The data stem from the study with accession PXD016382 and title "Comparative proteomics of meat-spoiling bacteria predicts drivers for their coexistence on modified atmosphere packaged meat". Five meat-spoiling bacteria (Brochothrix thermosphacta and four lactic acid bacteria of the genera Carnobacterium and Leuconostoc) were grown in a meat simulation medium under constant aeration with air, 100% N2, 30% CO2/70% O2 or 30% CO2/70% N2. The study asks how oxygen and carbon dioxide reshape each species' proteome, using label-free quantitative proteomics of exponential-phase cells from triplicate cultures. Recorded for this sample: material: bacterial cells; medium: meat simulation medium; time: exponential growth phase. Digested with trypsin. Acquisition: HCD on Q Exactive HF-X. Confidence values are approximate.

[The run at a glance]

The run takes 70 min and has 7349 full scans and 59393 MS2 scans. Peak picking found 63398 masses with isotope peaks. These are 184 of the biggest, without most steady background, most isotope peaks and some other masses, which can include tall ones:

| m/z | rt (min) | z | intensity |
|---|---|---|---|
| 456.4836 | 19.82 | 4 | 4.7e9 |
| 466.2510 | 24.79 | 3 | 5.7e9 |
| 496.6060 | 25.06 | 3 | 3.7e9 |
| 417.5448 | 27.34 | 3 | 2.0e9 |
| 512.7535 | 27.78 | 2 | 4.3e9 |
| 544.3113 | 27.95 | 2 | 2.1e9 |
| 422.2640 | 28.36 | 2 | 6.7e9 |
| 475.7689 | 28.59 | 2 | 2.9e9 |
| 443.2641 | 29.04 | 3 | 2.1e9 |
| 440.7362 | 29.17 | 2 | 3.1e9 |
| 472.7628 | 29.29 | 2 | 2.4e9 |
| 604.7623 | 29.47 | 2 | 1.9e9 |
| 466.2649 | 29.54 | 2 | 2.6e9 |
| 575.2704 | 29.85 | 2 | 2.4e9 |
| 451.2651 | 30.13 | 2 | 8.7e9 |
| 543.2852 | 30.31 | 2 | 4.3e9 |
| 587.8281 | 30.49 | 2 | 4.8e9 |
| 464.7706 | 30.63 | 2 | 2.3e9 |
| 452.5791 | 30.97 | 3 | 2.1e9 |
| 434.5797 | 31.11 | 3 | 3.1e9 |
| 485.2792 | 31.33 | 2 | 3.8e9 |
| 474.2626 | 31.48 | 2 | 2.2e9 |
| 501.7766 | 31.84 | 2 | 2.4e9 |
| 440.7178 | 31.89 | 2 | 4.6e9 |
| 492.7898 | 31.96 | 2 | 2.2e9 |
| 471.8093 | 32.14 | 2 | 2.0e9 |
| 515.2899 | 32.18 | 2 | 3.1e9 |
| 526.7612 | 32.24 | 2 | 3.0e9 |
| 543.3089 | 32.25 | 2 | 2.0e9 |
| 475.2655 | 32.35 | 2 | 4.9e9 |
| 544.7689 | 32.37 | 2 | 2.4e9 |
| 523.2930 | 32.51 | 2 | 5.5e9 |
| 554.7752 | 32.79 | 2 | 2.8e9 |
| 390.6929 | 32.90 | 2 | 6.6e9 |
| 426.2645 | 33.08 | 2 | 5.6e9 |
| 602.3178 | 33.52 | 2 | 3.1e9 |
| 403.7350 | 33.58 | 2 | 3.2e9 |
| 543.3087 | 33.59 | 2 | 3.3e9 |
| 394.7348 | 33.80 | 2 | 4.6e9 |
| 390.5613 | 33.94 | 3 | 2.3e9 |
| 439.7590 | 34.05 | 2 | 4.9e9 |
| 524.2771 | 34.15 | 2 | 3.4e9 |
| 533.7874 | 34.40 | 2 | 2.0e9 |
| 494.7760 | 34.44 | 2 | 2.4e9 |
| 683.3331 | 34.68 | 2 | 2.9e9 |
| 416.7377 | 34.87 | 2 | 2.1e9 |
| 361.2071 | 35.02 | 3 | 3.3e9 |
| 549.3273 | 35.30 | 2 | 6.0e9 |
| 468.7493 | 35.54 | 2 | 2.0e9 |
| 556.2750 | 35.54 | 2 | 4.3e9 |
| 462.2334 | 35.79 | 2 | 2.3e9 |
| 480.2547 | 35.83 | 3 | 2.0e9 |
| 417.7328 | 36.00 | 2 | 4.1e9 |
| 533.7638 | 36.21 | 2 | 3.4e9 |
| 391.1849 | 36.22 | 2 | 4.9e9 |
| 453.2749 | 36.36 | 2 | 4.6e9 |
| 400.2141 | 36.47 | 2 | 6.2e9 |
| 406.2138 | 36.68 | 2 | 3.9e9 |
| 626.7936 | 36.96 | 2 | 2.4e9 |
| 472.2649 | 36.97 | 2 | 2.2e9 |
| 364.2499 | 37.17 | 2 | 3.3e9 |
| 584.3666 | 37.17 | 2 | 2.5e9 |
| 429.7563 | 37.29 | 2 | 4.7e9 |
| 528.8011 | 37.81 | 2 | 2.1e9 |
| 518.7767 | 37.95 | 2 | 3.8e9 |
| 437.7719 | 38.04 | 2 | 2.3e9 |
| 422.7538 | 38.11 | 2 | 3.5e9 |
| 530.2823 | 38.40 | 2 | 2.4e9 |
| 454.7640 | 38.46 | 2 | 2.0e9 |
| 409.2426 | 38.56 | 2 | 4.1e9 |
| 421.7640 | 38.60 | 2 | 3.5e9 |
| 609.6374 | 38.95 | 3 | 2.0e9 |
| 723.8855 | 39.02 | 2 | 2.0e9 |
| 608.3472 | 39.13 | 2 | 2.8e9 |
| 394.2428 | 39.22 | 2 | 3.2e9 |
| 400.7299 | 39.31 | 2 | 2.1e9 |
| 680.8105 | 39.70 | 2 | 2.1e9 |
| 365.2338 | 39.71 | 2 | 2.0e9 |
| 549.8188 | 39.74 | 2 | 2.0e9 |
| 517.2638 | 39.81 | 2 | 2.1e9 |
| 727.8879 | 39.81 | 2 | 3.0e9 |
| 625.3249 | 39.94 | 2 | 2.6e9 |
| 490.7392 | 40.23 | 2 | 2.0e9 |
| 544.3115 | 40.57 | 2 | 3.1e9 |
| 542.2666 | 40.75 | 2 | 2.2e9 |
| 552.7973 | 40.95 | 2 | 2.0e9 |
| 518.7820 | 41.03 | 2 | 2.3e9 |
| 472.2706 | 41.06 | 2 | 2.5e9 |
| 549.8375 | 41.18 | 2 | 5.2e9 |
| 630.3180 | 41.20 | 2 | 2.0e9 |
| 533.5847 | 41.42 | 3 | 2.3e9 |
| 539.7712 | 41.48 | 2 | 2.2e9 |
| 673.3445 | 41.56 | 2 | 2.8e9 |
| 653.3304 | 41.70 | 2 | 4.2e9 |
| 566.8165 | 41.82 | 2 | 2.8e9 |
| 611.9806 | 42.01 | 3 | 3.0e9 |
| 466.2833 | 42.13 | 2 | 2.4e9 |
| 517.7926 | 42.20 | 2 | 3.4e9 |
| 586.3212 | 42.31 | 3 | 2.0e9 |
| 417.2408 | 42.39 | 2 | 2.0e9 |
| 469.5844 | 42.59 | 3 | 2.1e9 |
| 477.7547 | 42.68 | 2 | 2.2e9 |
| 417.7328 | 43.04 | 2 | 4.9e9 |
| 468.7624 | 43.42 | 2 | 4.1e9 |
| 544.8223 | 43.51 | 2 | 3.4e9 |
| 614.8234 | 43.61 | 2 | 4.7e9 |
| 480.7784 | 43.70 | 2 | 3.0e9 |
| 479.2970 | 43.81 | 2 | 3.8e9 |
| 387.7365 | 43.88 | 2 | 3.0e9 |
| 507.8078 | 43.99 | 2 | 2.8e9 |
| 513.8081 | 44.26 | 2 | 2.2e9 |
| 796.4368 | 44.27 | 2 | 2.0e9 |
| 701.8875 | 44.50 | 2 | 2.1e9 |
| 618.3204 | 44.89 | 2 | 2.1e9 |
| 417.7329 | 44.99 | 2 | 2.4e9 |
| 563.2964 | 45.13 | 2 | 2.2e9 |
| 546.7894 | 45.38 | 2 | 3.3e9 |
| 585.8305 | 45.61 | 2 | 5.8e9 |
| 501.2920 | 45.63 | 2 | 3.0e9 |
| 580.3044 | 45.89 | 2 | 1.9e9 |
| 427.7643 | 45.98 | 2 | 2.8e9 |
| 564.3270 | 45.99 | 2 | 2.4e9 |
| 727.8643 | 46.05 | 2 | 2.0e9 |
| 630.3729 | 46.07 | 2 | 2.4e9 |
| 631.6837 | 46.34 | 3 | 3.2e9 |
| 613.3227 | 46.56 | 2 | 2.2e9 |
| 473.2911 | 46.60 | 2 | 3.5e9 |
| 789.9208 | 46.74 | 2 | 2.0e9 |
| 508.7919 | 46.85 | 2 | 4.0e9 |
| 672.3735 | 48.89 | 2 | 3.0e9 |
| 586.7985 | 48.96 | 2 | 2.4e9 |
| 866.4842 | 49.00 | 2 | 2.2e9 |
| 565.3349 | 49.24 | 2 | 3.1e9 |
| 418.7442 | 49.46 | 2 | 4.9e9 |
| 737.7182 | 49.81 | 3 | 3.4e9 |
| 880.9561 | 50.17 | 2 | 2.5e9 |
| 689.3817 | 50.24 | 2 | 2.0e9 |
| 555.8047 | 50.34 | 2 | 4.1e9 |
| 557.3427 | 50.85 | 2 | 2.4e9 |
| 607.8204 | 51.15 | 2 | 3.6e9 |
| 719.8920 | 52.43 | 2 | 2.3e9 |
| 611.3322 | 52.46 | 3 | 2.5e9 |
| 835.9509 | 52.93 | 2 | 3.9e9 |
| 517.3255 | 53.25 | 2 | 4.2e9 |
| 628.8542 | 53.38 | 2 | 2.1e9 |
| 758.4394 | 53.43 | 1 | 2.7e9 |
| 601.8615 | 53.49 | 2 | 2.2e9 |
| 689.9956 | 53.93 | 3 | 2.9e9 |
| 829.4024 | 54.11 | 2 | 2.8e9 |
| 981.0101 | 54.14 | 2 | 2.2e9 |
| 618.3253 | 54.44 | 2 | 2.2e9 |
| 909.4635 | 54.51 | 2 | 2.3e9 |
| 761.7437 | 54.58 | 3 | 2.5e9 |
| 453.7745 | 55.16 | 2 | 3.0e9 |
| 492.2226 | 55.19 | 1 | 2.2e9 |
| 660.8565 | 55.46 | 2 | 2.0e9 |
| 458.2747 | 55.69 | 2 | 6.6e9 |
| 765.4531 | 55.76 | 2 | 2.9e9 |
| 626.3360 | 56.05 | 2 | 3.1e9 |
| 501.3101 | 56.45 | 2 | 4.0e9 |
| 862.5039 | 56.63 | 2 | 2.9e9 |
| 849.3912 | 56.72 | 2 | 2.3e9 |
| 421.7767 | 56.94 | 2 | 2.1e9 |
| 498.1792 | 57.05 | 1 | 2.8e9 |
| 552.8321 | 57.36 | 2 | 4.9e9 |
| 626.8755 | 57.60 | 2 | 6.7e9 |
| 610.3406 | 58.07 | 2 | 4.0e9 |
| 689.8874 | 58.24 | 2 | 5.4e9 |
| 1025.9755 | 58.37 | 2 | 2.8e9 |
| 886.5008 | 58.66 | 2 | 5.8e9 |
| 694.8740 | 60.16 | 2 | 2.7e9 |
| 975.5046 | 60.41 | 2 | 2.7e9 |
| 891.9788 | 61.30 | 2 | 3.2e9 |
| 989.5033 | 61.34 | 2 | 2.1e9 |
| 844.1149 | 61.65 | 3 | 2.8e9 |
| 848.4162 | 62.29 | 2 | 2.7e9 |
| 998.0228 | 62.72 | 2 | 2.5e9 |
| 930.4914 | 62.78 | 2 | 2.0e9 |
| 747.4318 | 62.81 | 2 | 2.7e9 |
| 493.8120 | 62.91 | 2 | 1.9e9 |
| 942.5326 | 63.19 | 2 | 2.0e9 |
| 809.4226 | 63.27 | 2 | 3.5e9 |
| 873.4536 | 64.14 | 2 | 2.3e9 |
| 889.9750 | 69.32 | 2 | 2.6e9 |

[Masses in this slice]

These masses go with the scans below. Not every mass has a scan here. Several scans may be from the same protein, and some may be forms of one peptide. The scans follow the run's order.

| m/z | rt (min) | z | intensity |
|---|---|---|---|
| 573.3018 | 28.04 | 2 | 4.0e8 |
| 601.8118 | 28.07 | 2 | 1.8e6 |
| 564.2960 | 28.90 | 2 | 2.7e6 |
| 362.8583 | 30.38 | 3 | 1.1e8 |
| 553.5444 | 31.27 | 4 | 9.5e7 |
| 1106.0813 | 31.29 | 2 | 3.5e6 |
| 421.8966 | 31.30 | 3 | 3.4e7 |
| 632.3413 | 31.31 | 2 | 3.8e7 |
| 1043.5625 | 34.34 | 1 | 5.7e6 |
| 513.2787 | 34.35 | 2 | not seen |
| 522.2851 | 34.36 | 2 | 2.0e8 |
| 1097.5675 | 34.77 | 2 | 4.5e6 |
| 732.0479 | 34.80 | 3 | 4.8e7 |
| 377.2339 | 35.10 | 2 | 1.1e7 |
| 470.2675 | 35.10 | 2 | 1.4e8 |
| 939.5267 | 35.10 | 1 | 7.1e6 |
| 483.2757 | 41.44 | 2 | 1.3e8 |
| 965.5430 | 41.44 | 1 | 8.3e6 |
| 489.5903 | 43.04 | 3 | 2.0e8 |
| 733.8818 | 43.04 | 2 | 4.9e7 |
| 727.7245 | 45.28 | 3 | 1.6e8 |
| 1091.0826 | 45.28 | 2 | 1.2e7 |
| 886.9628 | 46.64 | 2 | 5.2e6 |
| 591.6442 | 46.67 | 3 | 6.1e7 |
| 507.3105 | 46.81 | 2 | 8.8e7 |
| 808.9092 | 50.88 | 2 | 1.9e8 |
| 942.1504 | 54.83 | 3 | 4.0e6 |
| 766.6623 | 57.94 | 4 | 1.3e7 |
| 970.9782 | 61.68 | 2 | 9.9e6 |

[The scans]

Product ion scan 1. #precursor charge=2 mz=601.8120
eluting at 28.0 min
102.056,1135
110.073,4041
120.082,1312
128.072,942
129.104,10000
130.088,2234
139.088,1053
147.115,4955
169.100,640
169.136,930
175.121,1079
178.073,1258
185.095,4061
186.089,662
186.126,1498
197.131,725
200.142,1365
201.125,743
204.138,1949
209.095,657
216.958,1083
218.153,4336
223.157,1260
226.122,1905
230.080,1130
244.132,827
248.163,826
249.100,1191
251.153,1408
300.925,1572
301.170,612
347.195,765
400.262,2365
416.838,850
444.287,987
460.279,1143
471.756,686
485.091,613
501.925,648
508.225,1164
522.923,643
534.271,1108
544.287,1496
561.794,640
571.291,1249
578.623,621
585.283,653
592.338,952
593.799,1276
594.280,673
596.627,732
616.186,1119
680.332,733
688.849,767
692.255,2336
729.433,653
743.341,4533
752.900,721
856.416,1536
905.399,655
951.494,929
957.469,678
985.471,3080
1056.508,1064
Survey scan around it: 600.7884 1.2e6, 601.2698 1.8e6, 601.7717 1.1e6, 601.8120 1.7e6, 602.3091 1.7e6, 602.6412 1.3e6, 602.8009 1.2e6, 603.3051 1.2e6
Peak labels:
- 147.115: y1
- 218.153: y2
- 347.195: y3
- 460.279: y4
- 571.291: b4
- 743.341: b6
- 856.416: b7
- 985.471: b8
- 1056.508: b9
- 129.104: y1-18
- 130.088: y1-17
- 200.142: y2-18
- 201.125: y2-17
- 957.469: a8
- 102.056: imm. E
Plausible peptides:
* [+57.0215]-RIEDGDIEAK (prob. 0.50)
* RIED[+57.0215]GDIEAK (prob. 0.10)
* RIE[+57.0215]DGDIEAK (prob. 0.10)
Localization is not certain.
Source protein: RNA polymerase sigma factor SigA (rpoD, A0A9Q3SYI3), if the peptide is right

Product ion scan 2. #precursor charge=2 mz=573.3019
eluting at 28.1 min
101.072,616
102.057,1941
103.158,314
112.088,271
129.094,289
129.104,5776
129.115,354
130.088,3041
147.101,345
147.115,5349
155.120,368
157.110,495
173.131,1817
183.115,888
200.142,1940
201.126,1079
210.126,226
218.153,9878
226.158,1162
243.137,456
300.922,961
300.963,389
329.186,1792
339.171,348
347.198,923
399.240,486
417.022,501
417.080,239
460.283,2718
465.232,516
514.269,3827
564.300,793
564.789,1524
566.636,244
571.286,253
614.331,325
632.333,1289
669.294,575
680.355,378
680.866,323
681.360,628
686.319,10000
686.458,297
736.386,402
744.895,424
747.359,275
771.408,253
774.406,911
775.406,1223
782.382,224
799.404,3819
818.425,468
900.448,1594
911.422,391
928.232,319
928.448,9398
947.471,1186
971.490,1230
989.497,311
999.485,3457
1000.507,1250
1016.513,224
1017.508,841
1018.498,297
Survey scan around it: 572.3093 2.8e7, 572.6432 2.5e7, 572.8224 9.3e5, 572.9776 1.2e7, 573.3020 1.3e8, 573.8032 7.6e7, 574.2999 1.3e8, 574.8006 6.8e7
Peak labels:
- 147.115: y1
- 218.153: y2
- 347.198: y3
- 460.283: y4
- 632.333: y6
- 747.359: y7
- 989.497: y9
- 399.240: b3
- 514.269: b4
- 571.286: b5
- 686.319: b6
- 799.404: b7
- 928.448: b8
- 999.485: b9
- 129.104: y1-18
- 130.088: y1-17
- 200.142: y2-18
- 201.126: y2-17
- 329.186: y3-18
- 669.294: b6-17
- 782.382: b7-17
- 911.422: b8-17
- 129.115: a1
- 771.408: a7
- 900.448: a8
- 971.490: a9
- 564.300: prec-18^2+
- 564.789: prec-17^2+
- 243.137: int(IE)
- 102.057: imm. E
- 112.088: imm. R-17
Plausible peptides:
* RIEDGDIEAK (prob. 0.99)
Source protein: RNA polymerase sigma factor SigA (rpoD, A0A9Q3SYI3)

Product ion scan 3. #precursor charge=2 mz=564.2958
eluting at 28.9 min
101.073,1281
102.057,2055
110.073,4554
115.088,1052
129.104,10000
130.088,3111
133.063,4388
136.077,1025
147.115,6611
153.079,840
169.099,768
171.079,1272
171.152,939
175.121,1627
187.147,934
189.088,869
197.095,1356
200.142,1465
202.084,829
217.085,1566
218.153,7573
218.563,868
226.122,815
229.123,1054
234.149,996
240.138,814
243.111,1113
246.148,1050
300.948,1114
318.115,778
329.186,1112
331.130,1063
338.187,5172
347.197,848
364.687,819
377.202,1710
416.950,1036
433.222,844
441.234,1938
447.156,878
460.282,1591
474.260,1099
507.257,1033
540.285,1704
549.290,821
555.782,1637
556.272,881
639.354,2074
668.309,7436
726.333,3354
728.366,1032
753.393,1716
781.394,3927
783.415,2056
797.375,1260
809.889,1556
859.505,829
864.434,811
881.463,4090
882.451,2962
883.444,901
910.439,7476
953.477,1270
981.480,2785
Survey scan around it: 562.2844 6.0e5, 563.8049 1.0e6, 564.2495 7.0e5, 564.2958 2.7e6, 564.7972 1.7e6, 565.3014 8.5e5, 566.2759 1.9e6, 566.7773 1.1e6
Peak labels:
- 147.115: y1
- 218.153: y2
- 347.197: y3
- 460.282: y4
- 668.309: b6
- 781.394: b7
- 910.439: b8
- 981.480: b9
- 129.104: y1-18
- 130.088: y1-17
- 200.142: y2-18
- 329.186: y3-18
- 953.477: y9-18
- 555.782: prec-17^2+
- 102.057: imm. E
Plausible peptides:
* RIED[-18.0106]GDIEAK (prob. 0.15)
* RIEDGD[-18.0106]IEAK (prob. 0.15)
* RIE[-18.0106]DGDIEAK (prob. 0.05)
Localization is not certain.
Source protein: RNA polymerase sigma factor SigA (rpoD, A0A9Q3SYI3), if the peptide is right

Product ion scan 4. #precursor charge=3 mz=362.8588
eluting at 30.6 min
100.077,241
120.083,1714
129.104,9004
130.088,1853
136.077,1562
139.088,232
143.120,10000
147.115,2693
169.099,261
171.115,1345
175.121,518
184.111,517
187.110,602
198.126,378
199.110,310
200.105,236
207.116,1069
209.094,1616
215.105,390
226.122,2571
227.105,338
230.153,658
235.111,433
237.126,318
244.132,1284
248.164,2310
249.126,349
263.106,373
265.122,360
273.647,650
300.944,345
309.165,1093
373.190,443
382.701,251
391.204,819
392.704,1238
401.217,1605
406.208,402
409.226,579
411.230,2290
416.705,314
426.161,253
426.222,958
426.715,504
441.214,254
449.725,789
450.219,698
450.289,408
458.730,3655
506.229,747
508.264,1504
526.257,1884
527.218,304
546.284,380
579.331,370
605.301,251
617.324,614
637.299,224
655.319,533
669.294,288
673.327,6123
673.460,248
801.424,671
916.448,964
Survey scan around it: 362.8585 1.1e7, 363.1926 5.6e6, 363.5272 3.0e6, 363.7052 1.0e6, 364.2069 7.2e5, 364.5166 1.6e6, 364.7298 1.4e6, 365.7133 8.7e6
Peak labels:
- 147.115: y1
- 248.164: y2
- 411.230: y3
- 526.257: y4
- 673.327: y5
- 801.424: y6
- 401.217: y6^2+
- 916.448: y7
- 458.730: y7^2+
- 508.264: y8^2+
- 171.115: b2
- 129.104: y1-18
- 130.088: y1-17
- 230.153: y2-18
- 655.319: y5-18
- 392.704: y6-17^2+
- 449.725: y7-18^2+
- 450.219: y7-17^2+
- 199.110: b4-17^2+
- 143.120: a2
- 187.110: int(VD-28)
- 215.105: int(VD)
- 235.111: int(FD-28)
- 237.126: int(YT-28)
- 244.132: int(DK)
- 263.106: int(FD)
- 265.122: int(YT)
- 391.204: int(DKF)
- 506.229: int(DKFD)
- 527.218: int(FDYT)
- 120.083: imm. F
- 136.077: imm. Y
Plausible peptides:
* AVDKFDYTK (prob. 0.99)
Source protein: RNA polymerase sigma factor SigA (rpoD, A0A9Q3SYI3)

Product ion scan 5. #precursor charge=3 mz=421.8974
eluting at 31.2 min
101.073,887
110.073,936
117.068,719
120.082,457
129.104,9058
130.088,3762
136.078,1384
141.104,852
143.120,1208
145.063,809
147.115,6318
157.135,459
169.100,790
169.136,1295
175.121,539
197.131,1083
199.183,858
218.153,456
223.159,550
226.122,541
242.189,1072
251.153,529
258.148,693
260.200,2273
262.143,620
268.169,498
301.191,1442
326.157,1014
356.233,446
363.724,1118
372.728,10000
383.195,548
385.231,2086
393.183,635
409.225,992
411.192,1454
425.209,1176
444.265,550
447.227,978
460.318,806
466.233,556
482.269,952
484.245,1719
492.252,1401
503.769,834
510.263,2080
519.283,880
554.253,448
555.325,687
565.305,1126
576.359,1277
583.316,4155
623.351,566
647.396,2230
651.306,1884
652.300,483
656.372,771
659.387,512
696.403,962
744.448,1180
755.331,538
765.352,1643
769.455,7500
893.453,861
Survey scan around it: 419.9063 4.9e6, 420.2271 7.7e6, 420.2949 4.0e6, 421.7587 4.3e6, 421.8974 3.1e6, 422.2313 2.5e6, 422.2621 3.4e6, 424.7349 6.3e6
Peak labels:
- 147.115: y1
- 262.143: y2
- 425.209: y3
- 554.253: y4
- 651.306: y5
- 326.157: y5^2+
- 765.352: y6
- 893.453: y7
- 447.227: y7^2+
- 503.769: y8^2+
- 145.063: b2
- 258.148: b3
- 129.104: y1-18
- 130.088: y1-17
- 117.068: a2
- 356.233: int(IKN)
- 136.078: imm. Y
Plausible peptides:
* SGIIKNPEYDK (prob. 0.99)
Source protein: RNA polymerase sigma factor SigA (rpoD, A0A9Q3SYI3)
Probable co-eluting peptide: VPAFKPGK (2+), giving b2 197.131, b3 268.169, y3 301.191, y5 576.359, y6 647.396, y7 744.448

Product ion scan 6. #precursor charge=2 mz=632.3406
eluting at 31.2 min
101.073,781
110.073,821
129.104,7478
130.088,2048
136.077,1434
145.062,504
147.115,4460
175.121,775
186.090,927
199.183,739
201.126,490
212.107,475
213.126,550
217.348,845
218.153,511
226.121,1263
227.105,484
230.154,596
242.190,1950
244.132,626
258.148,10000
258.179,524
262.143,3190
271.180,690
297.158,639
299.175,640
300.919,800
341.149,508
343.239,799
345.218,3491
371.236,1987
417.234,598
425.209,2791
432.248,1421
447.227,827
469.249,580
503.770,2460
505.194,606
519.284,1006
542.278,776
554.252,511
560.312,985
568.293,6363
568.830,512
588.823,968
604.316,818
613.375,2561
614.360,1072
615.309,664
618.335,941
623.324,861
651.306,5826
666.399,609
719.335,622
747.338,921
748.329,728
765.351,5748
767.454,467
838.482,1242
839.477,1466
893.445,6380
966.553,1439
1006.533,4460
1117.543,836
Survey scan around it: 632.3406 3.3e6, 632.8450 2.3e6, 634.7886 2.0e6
The same neutral mass as scan 5, in a different charge state and at about the same time. Recurring here: that scan's y2, y3, y4, y5, y6, y7, y7^2+ and y8^2+.
Peak labels:
- 147.115: y1
- 262.143: y2
- 425.209: y3
- 554.252: y4
- 651.306: y5
- 765.351: y6
- 893.445: y7
- 447.227: y7^2+
- 1006.533: y8
- 503.770: y8^2+
- 560.312: y9^2+
- 588.823: y10^2+
- 145.062: b2
- 258.148: b3
- 371.236: b4
- 613.375: b6
- 839.477: b8
- 129.104: y1-18
- 130.088: y1-17
- 244.132: y2-18
- 747.338: y6-18
- 748.329: y6-17
- 230.154: a3
- 343.239: a4
- 212.107: int(NP)
- 227.105: int(PE)
- 242.190: int(IK)
- 341.149: int(NPE)
- 469.249: int(KNPE)
- 136.077: imm. Y
Plausible peptides:
* SGIIKNPEYDK (prob. 0.99)
Source protein: RNA polymerase sigma factor SigA (rpoD, A0A9Q3SYI3)

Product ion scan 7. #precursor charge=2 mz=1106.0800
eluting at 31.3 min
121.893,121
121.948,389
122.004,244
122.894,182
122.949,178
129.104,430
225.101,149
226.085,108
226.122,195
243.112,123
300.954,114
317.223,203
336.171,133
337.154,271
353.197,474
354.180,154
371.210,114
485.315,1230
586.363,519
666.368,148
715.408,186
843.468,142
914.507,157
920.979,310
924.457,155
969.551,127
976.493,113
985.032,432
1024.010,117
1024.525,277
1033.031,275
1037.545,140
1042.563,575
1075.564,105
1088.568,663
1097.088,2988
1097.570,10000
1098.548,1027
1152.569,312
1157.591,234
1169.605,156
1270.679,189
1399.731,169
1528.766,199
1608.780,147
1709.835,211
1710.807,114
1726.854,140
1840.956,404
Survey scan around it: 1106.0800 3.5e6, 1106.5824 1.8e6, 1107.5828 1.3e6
Peak labels:
- 317.223: y3
- 485.315: y5
- 586.363: y6
- 715.408: y7
- 843.468: y8
- 914.507: y9
- 1042.563: y10
- 1157.591: y11
- 1270.679: y12
- 1399.731: y13
- 1528.766: y14
- 1840.956: y17
- 920.979: y17^2+
- 985.032: y18^2+
- 243.112: b2
- 371.210: b3
- 1169.605: b10
- 1726.854: b15
- 976.493: b18^2+
- 1033.031: b19^2+
- 129.104: y1-18
- 225.101: b2-18
- 226.085: b2-17
- 353.197: b3-18
- 354.180: b3-17
- 666.368: b6-17
- 924.457: b8-17
- 1037.545: b9-17
- 1152.569: b10-17
- 1608.780: b14-17
- 1709.835: b15-17
- 1024.010: b19-18^2+
- 1024.525: b19-17^2+
- 1097.088: prec-18^2+
- 1097.570: prec-17^2+
- 226.122: int(PAG)
Plausible peptides:
* QNKPSKEELDQAQETPAGIK (prob. 0.99)
Source protein: RNA polymerase sigma factor SigA (rpoD, A0A9Q3SYI3)

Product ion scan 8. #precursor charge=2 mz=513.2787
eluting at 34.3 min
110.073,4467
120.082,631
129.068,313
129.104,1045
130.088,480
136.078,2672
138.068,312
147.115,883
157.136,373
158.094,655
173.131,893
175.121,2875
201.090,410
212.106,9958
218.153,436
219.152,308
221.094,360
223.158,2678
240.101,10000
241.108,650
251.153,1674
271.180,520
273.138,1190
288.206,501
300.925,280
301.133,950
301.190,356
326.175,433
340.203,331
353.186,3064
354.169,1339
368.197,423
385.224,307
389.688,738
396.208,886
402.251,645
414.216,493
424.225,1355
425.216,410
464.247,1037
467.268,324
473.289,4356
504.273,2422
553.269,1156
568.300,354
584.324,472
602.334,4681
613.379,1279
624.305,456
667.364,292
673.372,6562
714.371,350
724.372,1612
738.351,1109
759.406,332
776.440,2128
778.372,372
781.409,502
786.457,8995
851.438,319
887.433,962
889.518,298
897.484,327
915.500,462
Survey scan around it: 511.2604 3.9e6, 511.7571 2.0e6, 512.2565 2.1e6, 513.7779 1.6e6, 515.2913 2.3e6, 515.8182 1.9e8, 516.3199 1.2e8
Peak labels:
- 175.121: y1
- 288.206: y2
- 402.251: y3
- 473.289: y4
- 602.334: y5
- 673.372: y6
- 786.457: y7
- 897.484: y8
- 240.101: b2
- 353.186: b3
- 424.225: b4
- 553.269: b5
- 624.305: b6
- 738.351: b7
- 851.438: b8
- 158.094: y1-17
- 271.180: y2-17
- 385.224: y3-17
- 584.324: y5-18
- 212.106: a2
- 504.273: prec-18^2+
- 201.090: int(AE)
Plausible peptides:
* QE[-18.0106]LAEANLR (prob. 0.80)
Source protein: RNA polymerase sigma factor SigA (rpoD, A0A9Q3SYI3), if the peptide is right

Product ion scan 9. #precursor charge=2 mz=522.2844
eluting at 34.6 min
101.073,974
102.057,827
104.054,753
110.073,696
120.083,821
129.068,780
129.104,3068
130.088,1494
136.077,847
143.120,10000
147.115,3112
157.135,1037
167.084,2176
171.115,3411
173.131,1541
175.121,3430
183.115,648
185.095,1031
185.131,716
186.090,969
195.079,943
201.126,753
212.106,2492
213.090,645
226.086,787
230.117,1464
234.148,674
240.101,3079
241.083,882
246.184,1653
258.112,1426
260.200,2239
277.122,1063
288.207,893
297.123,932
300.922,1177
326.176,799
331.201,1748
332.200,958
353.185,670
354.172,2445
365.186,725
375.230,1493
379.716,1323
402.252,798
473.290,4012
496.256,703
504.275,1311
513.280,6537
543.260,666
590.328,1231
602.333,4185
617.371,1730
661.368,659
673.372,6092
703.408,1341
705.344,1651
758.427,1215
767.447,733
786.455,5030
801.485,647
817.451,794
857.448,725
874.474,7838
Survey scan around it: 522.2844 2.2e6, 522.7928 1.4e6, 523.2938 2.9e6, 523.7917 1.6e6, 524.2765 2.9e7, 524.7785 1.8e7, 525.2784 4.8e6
Peak labels:
- 175.121: y1
- 288.207: y2
- 402.252: y3
- 473.290: y4
- 602.333: y5
- 673.372: y6
- 786.455: y7
- 258.112: b2
- 240.101: b2-18
- 241.083: b2-17
- 353.185: b3-18
- 354.172: b3-17
- 101.073: a1
- 230.117: a2
- 513.280: prec-18^2+
- 102.057: imm. E
Plausible peptides:
* QELAEANLR (prob. 0.99)
Source protein: RNA polymerase sigma factor SigA (rpoD, A0A9Q3SYI3)

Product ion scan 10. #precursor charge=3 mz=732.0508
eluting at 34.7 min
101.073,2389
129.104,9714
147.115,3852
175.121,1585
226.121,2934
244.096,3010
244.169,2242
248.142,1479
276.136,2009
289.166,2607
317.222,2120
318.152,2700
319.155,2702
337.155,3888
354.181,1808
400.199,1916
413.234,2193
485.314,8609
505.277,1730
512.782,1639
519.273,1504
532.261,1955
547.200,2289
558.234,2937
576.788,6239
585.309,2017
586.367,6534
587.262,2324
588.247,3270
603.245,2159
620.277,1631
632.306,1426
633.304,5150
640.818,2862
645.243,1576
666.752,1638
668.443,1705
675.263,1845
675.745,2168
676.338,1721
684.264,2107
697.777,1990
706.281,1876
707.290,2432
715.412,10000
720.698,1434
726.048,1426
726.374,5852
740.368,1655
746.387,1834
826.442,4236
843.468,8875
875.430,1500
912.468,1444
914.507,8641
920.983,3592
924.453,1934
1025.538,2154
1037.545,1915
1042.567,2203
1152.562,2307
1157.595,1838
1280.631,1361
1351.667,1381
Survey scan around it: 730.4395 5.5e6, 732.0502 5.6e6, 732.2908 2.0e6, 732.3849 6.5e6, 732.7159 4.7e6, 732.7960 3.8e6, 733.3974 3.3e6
Compared with scan 7, this peptide measures about 17.01 Da lighter. The peaks in common include that scan's y5, y6, y7, y8, y9, y10, y11 and y17^2+.
Peak labels:
- 147.115: y1
- 317.222: y3
- 485.314: y5
- 586.367: y6
- 715.412: y7
- 843.468: y8
- 914.507: y9
- 1042.567: y10
- 1157.595: y11
- 920.983: y17^2+
- 354.181: b3
- 226.121: b4^2+
- 924.453: b8
- 1037.545: b9
- 519.273: b9^2+
- 1152.562: b10
- 576.788: b10^2+
- 1280.631: b11
- 640.818: b11^2+
- 1351.667: b12
- 676.338: b12^2+
- 740.368: b13^2+
- 129.104: y1-18
- 826.442: y8-17
- 413.234: y8-18^2+
- 1025.538: y10-17
- 512.782: y10-18^2+
- 912.468: y17-17^2+
- 337.155: b3-17
- 632.306: b11-17^2+
- 726.048: prec-18^3+
- 726.374: prec-17^3+
- 244.096: int(DQ)
- 101.073: imm. Q
Plausible peptides:
* [-17.0265]-QNKPSKEELDQAQETPAGIK (prob. 0.99)
Source protein: RNA polymerase sigma factor SigA (rpoD, A0A9Q3SYI3)

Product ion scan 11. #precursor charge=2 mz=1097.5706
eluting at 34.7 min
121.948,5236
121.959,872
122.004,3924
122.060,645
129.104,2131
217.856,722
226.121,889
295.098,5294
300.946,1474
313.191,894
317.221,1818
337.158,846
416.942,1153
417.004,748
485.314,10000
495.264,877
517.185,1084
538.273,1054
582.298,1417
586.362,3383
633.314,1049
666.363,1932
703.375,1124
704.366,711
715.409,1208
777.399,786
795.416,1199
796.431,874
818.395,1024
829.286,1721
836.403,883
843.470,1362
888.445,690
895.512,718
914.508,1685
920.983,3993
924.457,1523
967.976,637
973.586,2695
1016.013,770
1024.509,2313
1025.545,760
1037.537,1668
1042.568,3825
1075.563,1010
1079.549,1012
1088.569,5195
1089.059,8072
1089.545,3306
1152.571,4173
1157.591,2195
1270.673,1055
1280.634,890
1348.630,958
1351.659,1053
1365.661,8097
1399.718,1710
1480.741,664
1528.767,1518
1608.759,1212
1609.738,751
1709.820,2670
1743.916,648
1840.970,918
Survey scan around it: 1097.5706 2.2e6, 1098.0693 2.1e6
Same neutral mass as scan 10, at another charge and at about the same time. The peaks in common include scan 10's y5, y6, y7, y8, y9, y10, y11 and y17^2+.
Peak labels:
- 317.221: y3
- 485.314: y5
- 586.362: y6
- 715.409: y7
- 843.470: y8
- 914.508: y9
- 1042.568: y10
- 1157.591: y11
- 1270.673: y12
- 1399.718: y13
- 1528.767: y14
- 1743.916: y16
- 1840.970: y17
- 920.983: y17^2+
- 538.273: b5
- 666.363: b6
- 795.416: b7
- 924.457: b8
- 1037.537: b9
- 1152.571: b10
- 1280.634: b11
- 1351.659: b12
- 1608.759: b14
- 1709.820: b15
- 967.976: b18^2+
- 1024.509: b19^2+
- 129.104: y1-18
- 1025.545: y10-17
- 337.158: b3-17
- 777.399: b7-18
- 1016.013: b19-17^2+
- 1088.569: prec-18^2+
- 1089.059: prec-17^2+
- 226.121: int(PAG)
- 313.191: int(KPS)
Plausible peptides:
* [-17.0265]-QNKPSKEELDQAQETPAGIK (prob. 0.99)
Source protein: RNA polymerase sigma factor SigA (rpoD, A0A9Q3SYI3)

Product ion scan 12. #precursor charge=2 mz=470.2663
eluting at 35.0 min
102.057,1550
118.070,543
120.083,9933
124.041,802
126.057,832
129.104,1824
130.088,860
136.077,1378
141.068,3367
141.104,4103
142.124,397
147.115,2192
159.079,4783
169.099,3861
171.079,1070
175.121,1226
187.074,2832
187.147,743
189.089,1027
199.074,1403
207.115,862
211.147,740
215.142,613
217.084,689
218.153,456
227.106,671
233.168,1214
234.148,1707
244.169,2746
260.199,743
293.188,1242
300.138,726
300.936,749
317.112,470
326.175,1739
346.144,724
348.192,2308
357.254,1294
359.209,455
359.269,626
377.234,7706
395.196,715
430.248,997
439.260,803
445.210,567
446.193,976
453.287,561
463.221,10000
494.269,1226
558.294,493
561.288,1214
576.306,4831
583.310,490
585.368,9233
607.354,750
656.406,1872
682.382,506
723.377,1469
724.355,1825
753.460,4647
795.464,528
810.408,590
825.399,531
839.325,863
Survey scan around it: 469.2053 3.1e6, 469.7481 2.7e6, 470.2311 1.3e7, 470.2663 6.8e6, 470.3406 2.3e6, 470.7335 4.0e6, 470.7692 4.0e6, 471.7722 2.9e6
Peak labels:
- 147.115: y1
- 260.199: y2
- 359.269: y3
- 585.368: y5
- 293.188: y5^2+
- 656.406: y6
- 753.460: y7
- 377.234: y7^2+
- 187.074: b2
- 129.104: y1-18
- 130.088: y1-17
- 159.079: a2
- 326.175: int(PEV)
- 395.196: int(EPAP)
- 439.260: int(PEVL)
- 494.269: int(PAPEV)
- 607.354: int(PAPEVL)
- 102.057: imm. E
Plausible peptides:
* GEPAPEVLK (prob. 0.99)
Source protein: RNA polymerase sigma factor SigA (rpoD, A0A9Q3SYI3)

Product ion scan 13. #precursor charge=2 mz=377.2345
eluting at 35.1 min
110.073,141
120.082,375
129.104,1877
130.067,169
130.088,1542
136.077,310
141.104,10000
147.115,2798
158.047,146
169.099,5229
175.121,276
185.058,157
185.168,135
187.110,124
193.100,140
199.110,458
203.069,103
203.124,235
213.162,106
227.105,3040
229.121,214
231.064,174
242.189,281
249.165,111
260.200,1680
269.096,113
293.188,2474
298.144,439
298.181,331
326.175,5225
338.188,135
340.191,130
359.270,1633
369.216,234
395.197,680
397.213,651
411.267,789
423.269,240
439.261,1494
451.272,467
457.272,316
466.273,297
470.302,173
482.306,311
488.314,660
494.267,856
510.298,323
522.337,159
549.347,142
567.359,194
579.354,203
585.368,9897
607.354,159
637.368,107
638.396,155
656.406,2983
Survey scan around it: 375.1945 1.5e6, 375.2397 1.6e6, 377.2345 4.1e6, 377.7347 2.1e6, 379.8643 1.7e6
Relative to scan 12, this peptide measures about 186.06 Da lighter. The two peak together, so the shorter may have broken off the longer in the ion source. The peaks in common include scan 12's y1, y2, y3, y5, y5^2+ and y6.
Peak labels:
- 147.115: y1
- 260.200: y2
- 359.270: y3
- 488.314: y4
- 585.368: y5
- 293.188: y5^2+
- 656.406: y6
- 169.099: b2
- 395.197: b4
- 494.267: b5
- 607.354: b6
- 129.104: y1-18
- 130.088: y1-17
- 242.189: y2-18
- 470.302: y4-18
- 567.359: y5-18
- 638.396: y6-18
- 141.104: a2
- 466.273: a5
- 579.354: a6
- 185.168: int(VL-28)
- 199.110: int(PE-28)
- 213.162: int(VL)
- 227.105: int(PE)
- 229.121: int(EV)
- 298.144: int(APE)
- 326.175: int(PEV)
- 397.213: int(APEV)
- 439.261: int(PEVL)
Plausible peptides:
* PAPEVLK (prob. 0.99)
Source protein: RNA polymerase sigma factor SigA (rpoD, A0A9Q3SYI3)

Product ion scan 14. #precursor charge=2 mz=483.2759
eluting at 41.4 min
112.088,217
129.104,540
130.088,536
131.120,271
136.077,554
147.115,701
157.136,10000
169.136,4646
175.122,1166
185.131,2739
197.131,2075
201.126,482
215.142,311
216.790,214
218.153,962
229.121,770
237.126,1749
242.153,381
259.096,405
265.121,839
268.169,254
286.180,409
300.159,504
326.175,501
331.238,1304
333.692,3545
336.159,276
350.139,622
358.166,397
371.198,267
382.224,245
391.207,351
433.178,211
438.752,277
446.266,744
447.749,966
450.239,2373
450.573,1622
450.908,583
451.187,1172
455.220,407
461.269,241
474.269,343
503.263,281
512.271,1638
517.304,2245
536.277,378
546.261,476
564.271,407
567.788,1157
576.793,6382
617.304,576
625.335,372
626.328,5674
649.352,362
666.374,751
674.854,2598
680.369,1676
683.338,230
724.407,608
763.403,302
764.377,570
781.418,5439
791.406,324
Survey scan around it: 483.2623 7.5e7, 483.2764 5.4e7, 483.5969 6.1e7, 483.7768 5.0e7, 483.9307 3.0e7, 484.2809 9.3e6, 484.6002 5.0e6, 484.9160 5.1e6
Peak labels:
- 147.115: y1
- 218.153: y2
- 331.238: y3
- 446.266: y4
- 517.304: y5
- 680.369: y6
- 781.418: y7
- 185.131: b2
- 286.180: b3
- 129.104: y1-18
- 130.088: y1-17
- 201.126: y2-17
- 763.403: y7-18
- 438.752: y8-18^2+
- 268.169: b3-18
- 617.304: b6-18
- 157.136: a2
- 474.269: prec-18^2+
- 300.159: int(ADL)
- 336.159: int(TYA)
- 350.139: int(YAD)
- 371.198: int(ADLA)
- 451.187: int(TYAD)
- 136.077: imm. Y
Plausible peptides:
* AITYADLAK (prob. 0.99)
Source protein: RNA polymerase sigma factor SigA (rpoD, A0A9Q3SYI3)

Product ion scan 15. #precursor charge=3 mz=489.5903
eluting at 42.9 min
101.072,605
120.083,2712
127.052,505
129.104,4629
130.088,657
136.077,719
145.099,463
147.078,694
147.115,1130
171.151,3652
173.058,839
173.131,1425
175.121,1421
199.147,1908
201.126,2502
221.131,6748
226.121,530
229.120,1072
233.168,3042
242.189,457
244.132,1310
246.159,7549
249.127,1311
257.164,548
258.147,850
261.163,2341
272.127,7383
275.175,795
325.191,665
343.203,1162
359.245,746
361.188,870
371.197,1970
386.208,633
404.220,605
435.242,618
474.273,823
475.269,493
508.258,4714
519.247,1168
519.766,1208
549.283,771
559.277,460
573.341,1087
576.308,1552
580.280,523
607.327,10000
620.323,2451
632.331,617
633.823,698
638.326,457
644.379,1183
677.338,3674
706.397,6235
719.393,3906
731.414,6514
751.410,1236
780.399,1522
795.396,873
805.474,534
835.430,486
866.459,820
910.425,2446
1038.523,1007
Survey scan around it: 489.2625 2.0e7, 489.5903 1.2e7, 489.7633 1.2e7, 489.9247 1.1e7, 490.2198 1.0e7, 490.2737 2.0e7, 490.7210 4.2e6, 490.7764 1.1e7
Peak labels:
- 147.115: y1
- 275.175: y2
- 404.220: y3
- 519.247: y4
- 632.331: y5
- 795.396: y6
- 910.425: y7
- 1038.523: y8
- 519.766: y8^2+
- 576.308: y9^2+
- 633.823: y10^2+
- 677.338: y11^2+
- 201.126: b2
- 835.430: b7
- 129.104: y1-18
- 130.088: y1-17
- 257.164: y2-18
- 258.147: y2-17
- 386.208: y3-18
- 173.131: a2
- 101.072: imm. Q
- 136.077: imm. Y
Plausible peptides:
* ISDIKDYLDEQK (prob. 0.99)
Source protein: RNA polymerase sigma factor SigA (rpoD, A0A9Q3SYI3)
Probable co-eluting peptide: GDVVVFDAR (2+), giving b2 173.058, y1 175.121, y2 246.159, b3 272.127, y3 361.188, b4 371.197, y4 508.258, y5 607.327, y6 706.397

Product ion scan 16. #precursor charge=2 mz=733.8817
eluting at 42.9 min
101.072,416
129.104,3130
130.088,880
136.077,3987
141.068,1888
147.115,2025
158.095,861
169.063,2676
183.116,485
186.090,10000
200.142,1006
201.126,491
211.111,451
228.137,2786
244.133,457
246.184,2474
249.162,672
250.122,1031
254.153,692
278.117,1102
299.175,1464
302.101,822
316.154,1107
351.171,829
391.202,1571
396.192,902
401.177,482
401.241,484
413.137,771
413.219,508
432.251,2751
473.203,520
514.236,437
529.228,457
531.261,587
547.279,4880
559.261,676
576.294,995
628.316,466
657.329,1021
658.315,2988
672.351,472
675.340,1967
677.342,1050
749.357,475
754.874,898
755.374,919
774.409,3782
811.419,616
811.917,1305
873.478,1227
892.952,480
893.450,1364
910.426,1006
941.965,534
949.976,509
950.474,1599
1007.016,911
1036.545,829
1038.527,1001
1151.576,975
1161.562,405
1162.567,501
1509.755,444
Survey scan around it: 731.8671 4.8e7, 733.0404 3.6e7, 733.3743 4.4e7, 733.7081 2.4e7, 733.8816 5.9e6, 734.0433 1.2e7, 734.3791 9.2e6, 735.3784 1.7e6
The same neutral mass as scan 15, in a different charge state and at about the same time. Recurring here: scan 15's b2, y1, y7, y8 and y11^2+.
Peak labels:
- 147.115: y1
- 910.426: y7
- 1038.527: y8
- 677.342: y11^2+
- 201.126: b2
- 316.154: b3
- 672.351: b6
- 129.104: y1-18
- 130.088: y1-17
- 183.116: b2-18
- 101.072: imm. Q
- 136.077: imm. Y
Plausible peptides:
* ISDIKDYLDEQK (prob. 0.99)
Source protein: RNA polymerase sigma factor SigA (rpoD, A0A9Q3SYI3)

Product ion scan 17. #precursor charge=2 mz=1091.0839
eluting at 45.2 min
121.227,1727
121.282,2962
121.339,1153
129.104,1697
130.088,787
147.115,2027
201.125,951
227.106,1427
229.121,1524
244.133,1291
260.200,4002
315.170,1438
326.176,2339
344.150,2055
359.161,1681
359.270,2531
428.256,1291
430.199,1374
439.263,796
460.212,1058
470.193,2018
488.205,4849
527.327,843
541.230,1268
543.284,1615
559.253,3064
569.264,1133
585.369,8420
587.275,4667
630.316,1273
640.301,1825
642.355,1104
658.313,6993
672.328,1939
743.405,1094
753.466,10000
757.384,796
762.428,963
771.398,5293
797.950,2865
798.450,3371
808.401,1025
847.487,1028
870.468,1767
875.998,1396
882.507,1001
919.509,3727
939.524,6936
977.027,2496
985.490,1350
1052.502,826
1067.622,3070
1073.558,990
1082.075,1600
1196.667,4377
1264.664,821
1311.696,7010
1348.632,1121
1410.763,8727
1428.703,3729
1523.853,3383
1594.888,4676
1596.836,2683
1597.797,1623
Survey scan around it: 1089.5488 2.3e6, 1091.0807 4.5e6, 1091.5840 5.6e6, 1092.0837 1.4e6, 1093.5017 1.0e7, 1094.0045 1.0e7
Relative to scan 12, the neutral mass is about 1241.64 Da heavier. Recurring here: scan 12's y1, y2, y3, y5 and y7. Shifted by that mass: that scan's b2 to 1428.703 (b14 here).
Peak labels:
- 147.115: y1
- 260.200: y2
- 359.270: y3
- 585.369: y5
- 753.466: y7
- 882.507: y8
- 939.524: y9
- 1067.622: y10
- 1196.667: y11
- 1311.696: y12
- 1410.763: y13
- 1523.853: y14
- 762.428: y14^2+
- 1594.888: y15
- 797.950: y15^2+
- 847.487: y16^2+
- 875.998: y17^2+
- 919.509: y18^2+
- 977.027: y19^2+
- 229.121: b2
- 344.150: b3
- 488.205: b5
- 587.275: b6
- 658.313: b7
- 771.398: b8
- 870.468: b9
- 985.490: b10
- 1428.703: b14
- 129.104: y1-18
- 130.088: y1-17
- 470.193: b5-18
- 569.264: b6-18
- 640.301: b7-18
- 201.125: a2
- 460.212: a5
- 630.316: a7
- 743.405: a8
- 1082.075: prec-18^2+
- 227.106: int(EP)
- 244.133: int(SGV)
- 315.170: int(EKG)
- 326.176: int(PEV)
- 359.161: int(DSGV)
- 430.199: int(DEKG)
- 439.263: int(PEVL)
- 798.450: y15^2+ isotope
Plausible peptides:
* VEDSGVAIVDEKGEPAPEVLK (prob. 0.99)
Source protein: RNA polymerase sigma factor SigA (rpoD, A0A9Q3SYI3)

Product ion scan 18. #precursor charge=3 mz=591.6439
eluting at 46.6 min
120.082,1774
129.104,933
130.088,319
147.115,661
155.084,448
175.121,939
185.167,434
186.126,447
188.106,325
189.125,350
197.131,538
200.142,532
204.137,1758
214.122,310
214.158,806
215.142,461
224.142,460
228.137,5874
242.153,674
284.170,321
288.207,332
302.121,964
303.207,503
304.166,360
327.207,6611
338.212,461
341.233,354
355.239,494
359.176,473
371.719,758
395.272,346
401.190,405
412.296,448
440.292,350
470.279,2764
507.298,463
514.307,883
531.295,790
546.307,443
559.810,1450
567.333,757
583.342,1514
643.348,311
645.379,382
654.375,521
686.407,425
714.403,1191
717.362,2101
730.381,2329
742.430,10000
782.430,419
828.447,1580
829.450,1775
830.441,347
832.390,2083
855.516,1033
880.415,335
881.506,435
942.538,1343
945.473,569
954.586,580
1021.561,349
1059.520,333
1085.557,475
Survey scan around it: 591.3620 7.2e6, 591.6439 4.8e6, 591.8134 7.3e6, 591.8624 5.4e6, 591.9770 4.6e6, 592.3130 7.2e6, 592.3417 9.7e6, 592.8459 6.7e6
Peak labels:
- 175.121: y1
- 304.166: y2
- 531.295: y4
- 717.362: y6
- 832.390: y7
- 945.473: y8
- 1059.520: y9
- 341.233: b3
- 470.279: b4
- 567.333: b5
- 284.170: b5^2+
- 714.403: b6
- 828.447: b7
- 686.407: a6
- 359.176: int(PFN)
- 120.082: imm. F
Plausible peptides:
* RLAEPFNLDGENIER (prob. 0.99)
Source protein: RNA polymerase sigma factor SigA (rpoD, A0A9Q3SYI3)

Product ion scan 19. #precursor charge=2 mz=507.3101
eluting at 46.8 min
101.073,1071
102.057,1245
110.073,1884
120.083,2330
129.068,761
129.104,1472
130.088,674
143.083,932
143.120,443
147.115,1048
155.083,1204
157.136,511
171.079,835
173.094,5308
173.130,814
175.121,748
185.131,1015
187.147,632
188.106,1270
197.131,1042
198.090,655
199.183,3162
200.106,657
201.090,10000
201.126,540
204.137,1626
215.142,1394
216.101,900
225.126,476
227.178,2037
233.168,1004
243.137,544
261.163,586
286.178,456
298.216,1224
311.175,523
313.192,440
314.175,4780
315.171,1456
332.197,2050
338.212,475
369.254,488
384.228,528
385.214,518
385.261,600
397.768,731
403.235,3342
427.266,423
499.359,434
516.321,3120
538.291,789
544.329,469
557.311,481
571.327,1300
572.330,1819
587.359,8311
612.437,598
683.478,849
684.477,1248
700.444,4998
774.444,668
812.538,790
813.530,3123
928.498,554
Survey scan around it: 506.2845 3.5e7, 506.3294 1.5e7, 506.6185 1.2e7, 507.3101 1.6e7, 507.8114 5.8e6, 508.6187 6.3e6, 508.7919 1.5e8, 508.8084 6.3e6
Peak labels:
- 147.115: y1
- 204.137: y2
- 332.197: y3
- 403.235: y4
- 516.321: y5
- 587.359: y6
- 700.444: y7
- 813.530: y8
- 201.090: b2
- 314.175: b3
- 129.104: y1-18
- 130.088: y1-17
- 315.171: y3-17
- 173.094: a2
- 286.178: a3
- 157.136: int(LA-28)
- 185.131: int(LA)
- 199.183: int(LL-28)
- 200.106: int(AQ)
- 215.142: int(EL-28)
- 225.126: int(EL-18)
- 227.178: int(LL)
- 243.137: int(EL)
- 298.216: int(LLA)
- 313.192: int(LAQ)
- 369.254: int(LALA)
- 384.228: int(ALAQ)
- 101.073: imm. Q
- 102.057: imm. E
Plausible peptides:
* AELLALAQGK (prob. 0.99)
Source protein: RNA polymerase sigma factor SigA (rpoD, A0A9Q3SYI3)

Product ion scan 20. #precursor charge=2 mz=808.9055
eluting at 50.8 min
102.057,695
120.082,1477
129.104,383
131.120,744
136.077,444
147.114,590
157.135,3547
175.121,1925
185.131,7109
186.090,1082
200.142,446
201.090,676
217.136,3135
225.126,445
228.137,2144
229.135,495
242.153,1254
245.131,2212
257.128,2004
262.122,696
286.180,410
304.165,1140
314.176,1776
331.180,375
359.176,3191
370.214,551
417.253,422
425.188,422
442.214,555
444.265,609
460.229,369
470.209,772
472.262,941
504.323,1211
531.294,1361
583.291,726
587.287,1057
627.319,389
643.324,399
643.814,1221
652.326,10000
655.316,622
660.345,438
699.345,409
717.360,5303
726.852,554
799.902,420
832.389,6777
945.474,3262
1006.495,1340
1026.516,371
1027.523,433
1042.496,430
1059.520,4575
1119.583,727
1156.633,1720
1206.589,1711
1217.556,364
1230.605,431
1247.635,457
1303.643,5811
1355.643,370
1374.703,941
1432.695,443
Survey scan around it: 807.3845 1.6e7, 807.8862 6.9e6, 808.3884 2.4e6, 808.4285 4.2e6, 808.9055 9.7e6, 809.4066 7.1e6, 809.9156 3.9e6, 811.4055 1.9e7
Relative to scan 18, the neutral mass is about 156.11 Da lighter. The peaks in common include that scan's y1, y2, y4, y6, y7, y8 and y9.
Peak labels:
- 175.121: y1
- 304.165: y2
- 417.253: y3
- 531.294: y4
- 660.345: y5
- 717.360: y6
- 832.389: y7
- 945.474: y8
- 1059.520: y9
- 1206.589: y10
- 1303.643: y11
- 652.326: y11^2+
- 1432.695: y12
- 185.131: b2
- 314.176: b3
- 699.345: y6-18
- 1042.496: y9-17
- 643.324: y11-18^2+
- 643.814: y11-17^2+
- 655.316: b6-17
- 157.135: a2
- 286.180: a3
- 799.902: prec-18^2+
- 200.142: int(NL-28)
- 201.090: int(AE)
- 217.136: int(PF-28)
- 228.137: int(NL)
- 245.131: int(PF)
- 262.122: int(FN)
- 359.176: int(PFN)
- 472.262: int(PFNL)
- 587.287: int(PFNLD)
- 102.057: imm. E
- 120.082: imm. F
Plausible peptides:
* LAEPFNLDGENIER (prob. 0.90)
Source protein: RNA polymerase sigma factor SigA (rpoD, A0A9Q3SYI3)

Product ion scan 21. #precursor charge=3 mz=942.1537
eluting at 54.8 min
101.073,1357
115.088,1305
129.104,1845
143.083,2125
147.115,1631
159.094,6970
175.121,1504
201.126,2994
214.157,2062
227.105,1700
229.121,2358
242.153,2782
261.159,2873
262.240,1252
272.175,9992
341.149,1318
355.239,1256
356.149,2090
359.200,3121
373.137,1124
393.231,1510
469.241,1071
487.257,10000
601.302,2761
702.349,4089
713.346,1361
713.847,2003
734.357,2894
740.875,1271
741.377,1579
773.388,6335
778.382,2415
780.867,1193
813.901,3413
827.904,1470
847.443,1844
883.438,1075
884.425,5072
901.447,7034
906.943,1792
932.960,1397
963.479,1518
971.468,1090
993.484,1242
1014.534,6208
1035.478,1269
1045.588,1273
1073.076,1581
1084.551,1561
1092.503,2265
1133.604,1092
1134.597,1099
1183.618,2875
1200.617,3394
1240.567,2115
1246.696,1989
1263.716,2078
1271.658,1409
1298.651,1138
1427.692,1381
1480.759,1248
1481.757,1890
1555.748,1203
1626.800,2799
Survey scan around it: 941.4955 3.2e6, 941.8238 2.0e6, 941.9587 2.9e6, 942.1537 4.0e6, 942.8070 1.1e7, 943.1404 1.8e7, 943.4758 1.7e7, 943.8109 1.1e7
Peak labels:
- 147.115: y1
- 359.200: y3
- 1035.478: y9
- 1092.503: y10
- 780.867: y14^2+
- 242.153: b2
- 355.239: b3
- 1263.716: b11
- 129.104: y1-18
- 1133.604: b10-17
- 1246.696: b11-17
- 101.073: a1
- 214.157: a2
- 1134.597: b10-17 isotope
Plausible peptides:
* QLLQDLGREPLPEEIGAEM[+15.9949]DLTPDK isolated at M+1 (prob. 0.90)
Source protein: RNA polymerase sigma factor SigA (rpoD, A0A9Q3SYI3)

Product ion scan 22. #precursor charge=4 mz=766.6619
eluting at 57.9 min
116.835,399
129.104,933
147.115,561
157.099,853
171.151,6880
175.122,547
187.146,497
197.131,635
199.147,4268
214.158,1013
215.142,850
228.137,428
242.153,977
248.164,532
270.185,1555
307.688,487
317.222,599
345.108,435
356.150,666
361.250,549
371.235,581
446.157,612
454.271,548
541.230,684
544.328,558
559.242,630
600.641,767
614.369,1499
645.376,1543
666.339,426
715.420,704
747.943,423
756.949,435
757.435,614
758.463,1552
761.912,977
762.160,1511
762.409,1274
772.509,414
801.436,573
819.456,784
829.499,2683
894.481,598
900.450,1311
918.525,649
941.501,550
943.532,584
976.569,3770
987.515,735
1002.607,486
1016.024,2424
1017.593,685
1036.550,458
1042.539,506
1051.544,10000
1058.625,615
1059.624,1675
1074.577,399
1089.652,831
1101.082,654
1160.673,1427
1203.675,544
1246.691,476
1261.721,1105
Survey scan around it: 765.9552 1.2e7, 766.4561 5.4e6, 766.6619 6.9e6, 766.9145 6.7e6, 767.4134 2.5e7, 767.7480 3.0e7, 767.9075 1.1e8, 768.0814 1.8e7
Peak labels:
- 175.122: y1
- 614.369: y5
- 307.688: y5^2+
- 715.420: y6
- 943.532: y8
- 1074.577: y9
- 666.339: y12^2+
- 900.450: y16^2+
- 600.641: y16^3+
- 242.153: b2
- 1036.550: b9-17
- 1246.691: b11-17
- 1051.544: b19-18^2+
- 214.158: a2
- 761.912: prec-18^4+
- 762.160: prec-17^4+
- 356.150: int(PEE)
- 762.409: prec-17^4+ isotope
Plausible peptides:
* QLLQDLGREPLPEEIGAEMDLTPDKVR isolated at M+1 (prob. 0.90)
Source protein: RNA polymerase sigma factor SigA (rpoD, A0A9Q3SYI3)

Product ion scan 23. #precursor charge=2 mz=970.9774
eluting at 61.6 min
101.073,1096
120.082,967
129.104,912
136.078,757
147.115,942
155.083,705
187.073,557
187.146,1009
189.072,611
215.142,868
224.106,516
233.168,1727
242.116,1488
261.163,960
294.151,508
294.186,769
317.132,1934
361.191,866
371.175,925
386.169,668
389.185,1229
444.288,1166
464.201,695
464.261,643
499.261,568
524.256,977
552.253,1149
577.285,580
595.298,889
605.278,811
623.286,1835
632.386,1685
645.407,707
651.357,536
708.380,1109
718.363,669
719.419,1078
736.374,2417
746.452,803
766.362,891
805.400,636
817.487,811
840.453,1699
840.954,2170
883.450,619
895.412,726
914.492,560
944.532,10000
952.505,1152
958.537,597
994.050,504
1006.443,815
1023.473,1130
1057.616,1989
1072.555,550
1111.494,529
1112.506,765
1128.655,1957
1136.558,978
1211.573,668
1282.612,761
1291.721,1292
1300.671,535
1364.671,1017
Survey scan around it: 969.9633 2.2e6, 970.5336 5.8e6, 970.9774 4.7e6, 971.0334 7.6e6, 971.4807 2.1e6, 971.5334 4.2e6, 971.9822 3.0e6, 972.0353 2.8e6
Peak labels:
- 147.115: y1
- 294.151: y2
- 464.261: y4
- 595.298: y5
- 766.362: y7
- 895.412: y8
- 1023.473: y9
- 1136.558: y10
- 1364.671: y12
- 189.072: b2
- 317.132: b3
- 464.201: b4
- 577.285: b5
- 805.400: b7
- 129.104: y1-18
- 1006.443: y9-17
- 1072.555: y10-64
- 1300.671: y12-64
- 101.073: imm. Q
- 120.082: imm. F
Plausible peptides:
* GMQFLDLIQEGNMGLM[+15.9949]K (prob. 0.99)
Source protein: RNA polymerase sigma factor SigA (rpoD, A0A9Q3SYI3)
Probable co-eluting peptide: IFPGSFYALPQSPQLFK (2+), giving b2 261.163, y2 294.186, y5 632.386, y6 719.419, b8 883.450, y8 944.532, y9 1057.616, y10 1128.655, y11 1291.721

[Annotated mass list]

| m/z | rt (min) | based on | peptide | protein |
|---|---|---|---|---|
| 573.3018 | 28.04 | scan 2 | RIEDGDIEAK | rpoD |
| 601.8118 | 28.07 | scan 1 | [+57.0215]-RIEDGDIEAK (uncertain) | rpoD, if the peptide is right |
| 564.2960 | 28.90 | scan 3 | RIED[-18.0106]GDIEAK (only a guess) | rpoD, if the peptide is right |
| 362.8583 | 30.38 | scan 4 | AVDKFDYTK | rpoD |
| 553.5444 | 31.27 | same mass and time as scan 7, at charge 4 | QNKPSKEELDQAQETPAGIK | rpoD |
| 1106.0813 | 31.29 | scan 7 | QNKPSKEELDQAQETPAGIK | rpoD |
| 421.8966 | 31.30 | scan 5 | SGIIKNPEYDK | rpoD |
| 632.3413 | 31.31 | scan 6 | SGIIKNPEYDK | rpoD |
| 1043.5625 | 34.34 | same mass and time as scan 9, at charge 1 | QELAEANLR | rpoD |
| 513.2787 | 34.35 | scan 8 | QE[-18.0106]LAEANLR (uncertain) | rpoD, if the peptide is right |
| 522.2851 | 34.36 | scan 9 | QELAEANLR | rpoD |
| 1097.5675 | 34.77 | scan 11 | [-17.0265]-QNKPSKEELDQAQETPAGIK | rpoD |
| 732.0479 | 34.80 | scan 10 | [-17.0265]-QNKPSKEELDQAQETPAGIK | rpoD |
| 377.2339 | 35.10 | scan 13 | PAPEVLK | rpoD |
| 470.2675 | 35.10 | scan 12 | GEPAPEVLK | rpoD |
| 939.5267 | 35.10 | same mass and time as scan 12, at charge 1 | GEPAPEVLK | rpoD |
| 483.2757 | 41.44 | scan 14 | AITYADLAK | rpoD |
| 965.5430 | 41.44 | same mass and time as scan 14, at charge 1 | AITYADLAK | rpoD |
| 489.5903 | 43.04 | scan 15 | ISDIKDYLDEQK | rpoD |
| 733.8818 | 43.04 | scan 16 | ISDIKDYLDEQK | rpoD |
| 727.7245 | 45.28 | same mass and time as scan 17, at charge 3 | VEDSGVAIVDEKGEPAPEVLK | rpoD |
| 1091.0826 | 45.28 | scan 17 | VEDSGVAIVDEKGEPAPEVLK | rpoD |
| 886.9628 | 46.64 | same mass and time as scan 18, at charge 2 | RLAEPFNLDGENIER | rpoD |
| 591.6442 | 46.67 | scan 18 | RLAEPFNLDGENIER | rpoD |
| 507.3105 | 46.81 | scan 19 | AELLALAQGK | rpoD |
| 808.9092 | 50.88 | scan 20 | LAEPFNLDGENIER | rpoD |
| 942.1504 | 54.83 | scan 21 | QLLQDLGREPLPEEIGAEM[+15.9949]DLTPDK isolated at M+1 | rpoD |
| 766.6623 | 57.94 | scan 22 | QLLQDLGREPLPEEIGAEMDLTPDKVR isolated at M+1 | rpoD |
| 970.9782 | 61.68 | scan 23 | GMQFLDLIQEGNMGLM[+15.9949]K | rpoD |

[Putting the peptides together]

- Scans 2, 4, 5, 6, 7, 9, 10, 11, 12, 13, 14, 15, 16, 17, 18, 19, 20, 21, 22 and 23: 16 peptides of RNA polymerase sigma factor SigA (rpoD, A0A9Q3SYI3). These scans cover residues 10-21, 31-40, 60-70, 84-107, 112-132, 135-154, 183-201, 214-239 and 285-311 of its 432 residues. Scans 1, 3 and 8 may belong here too.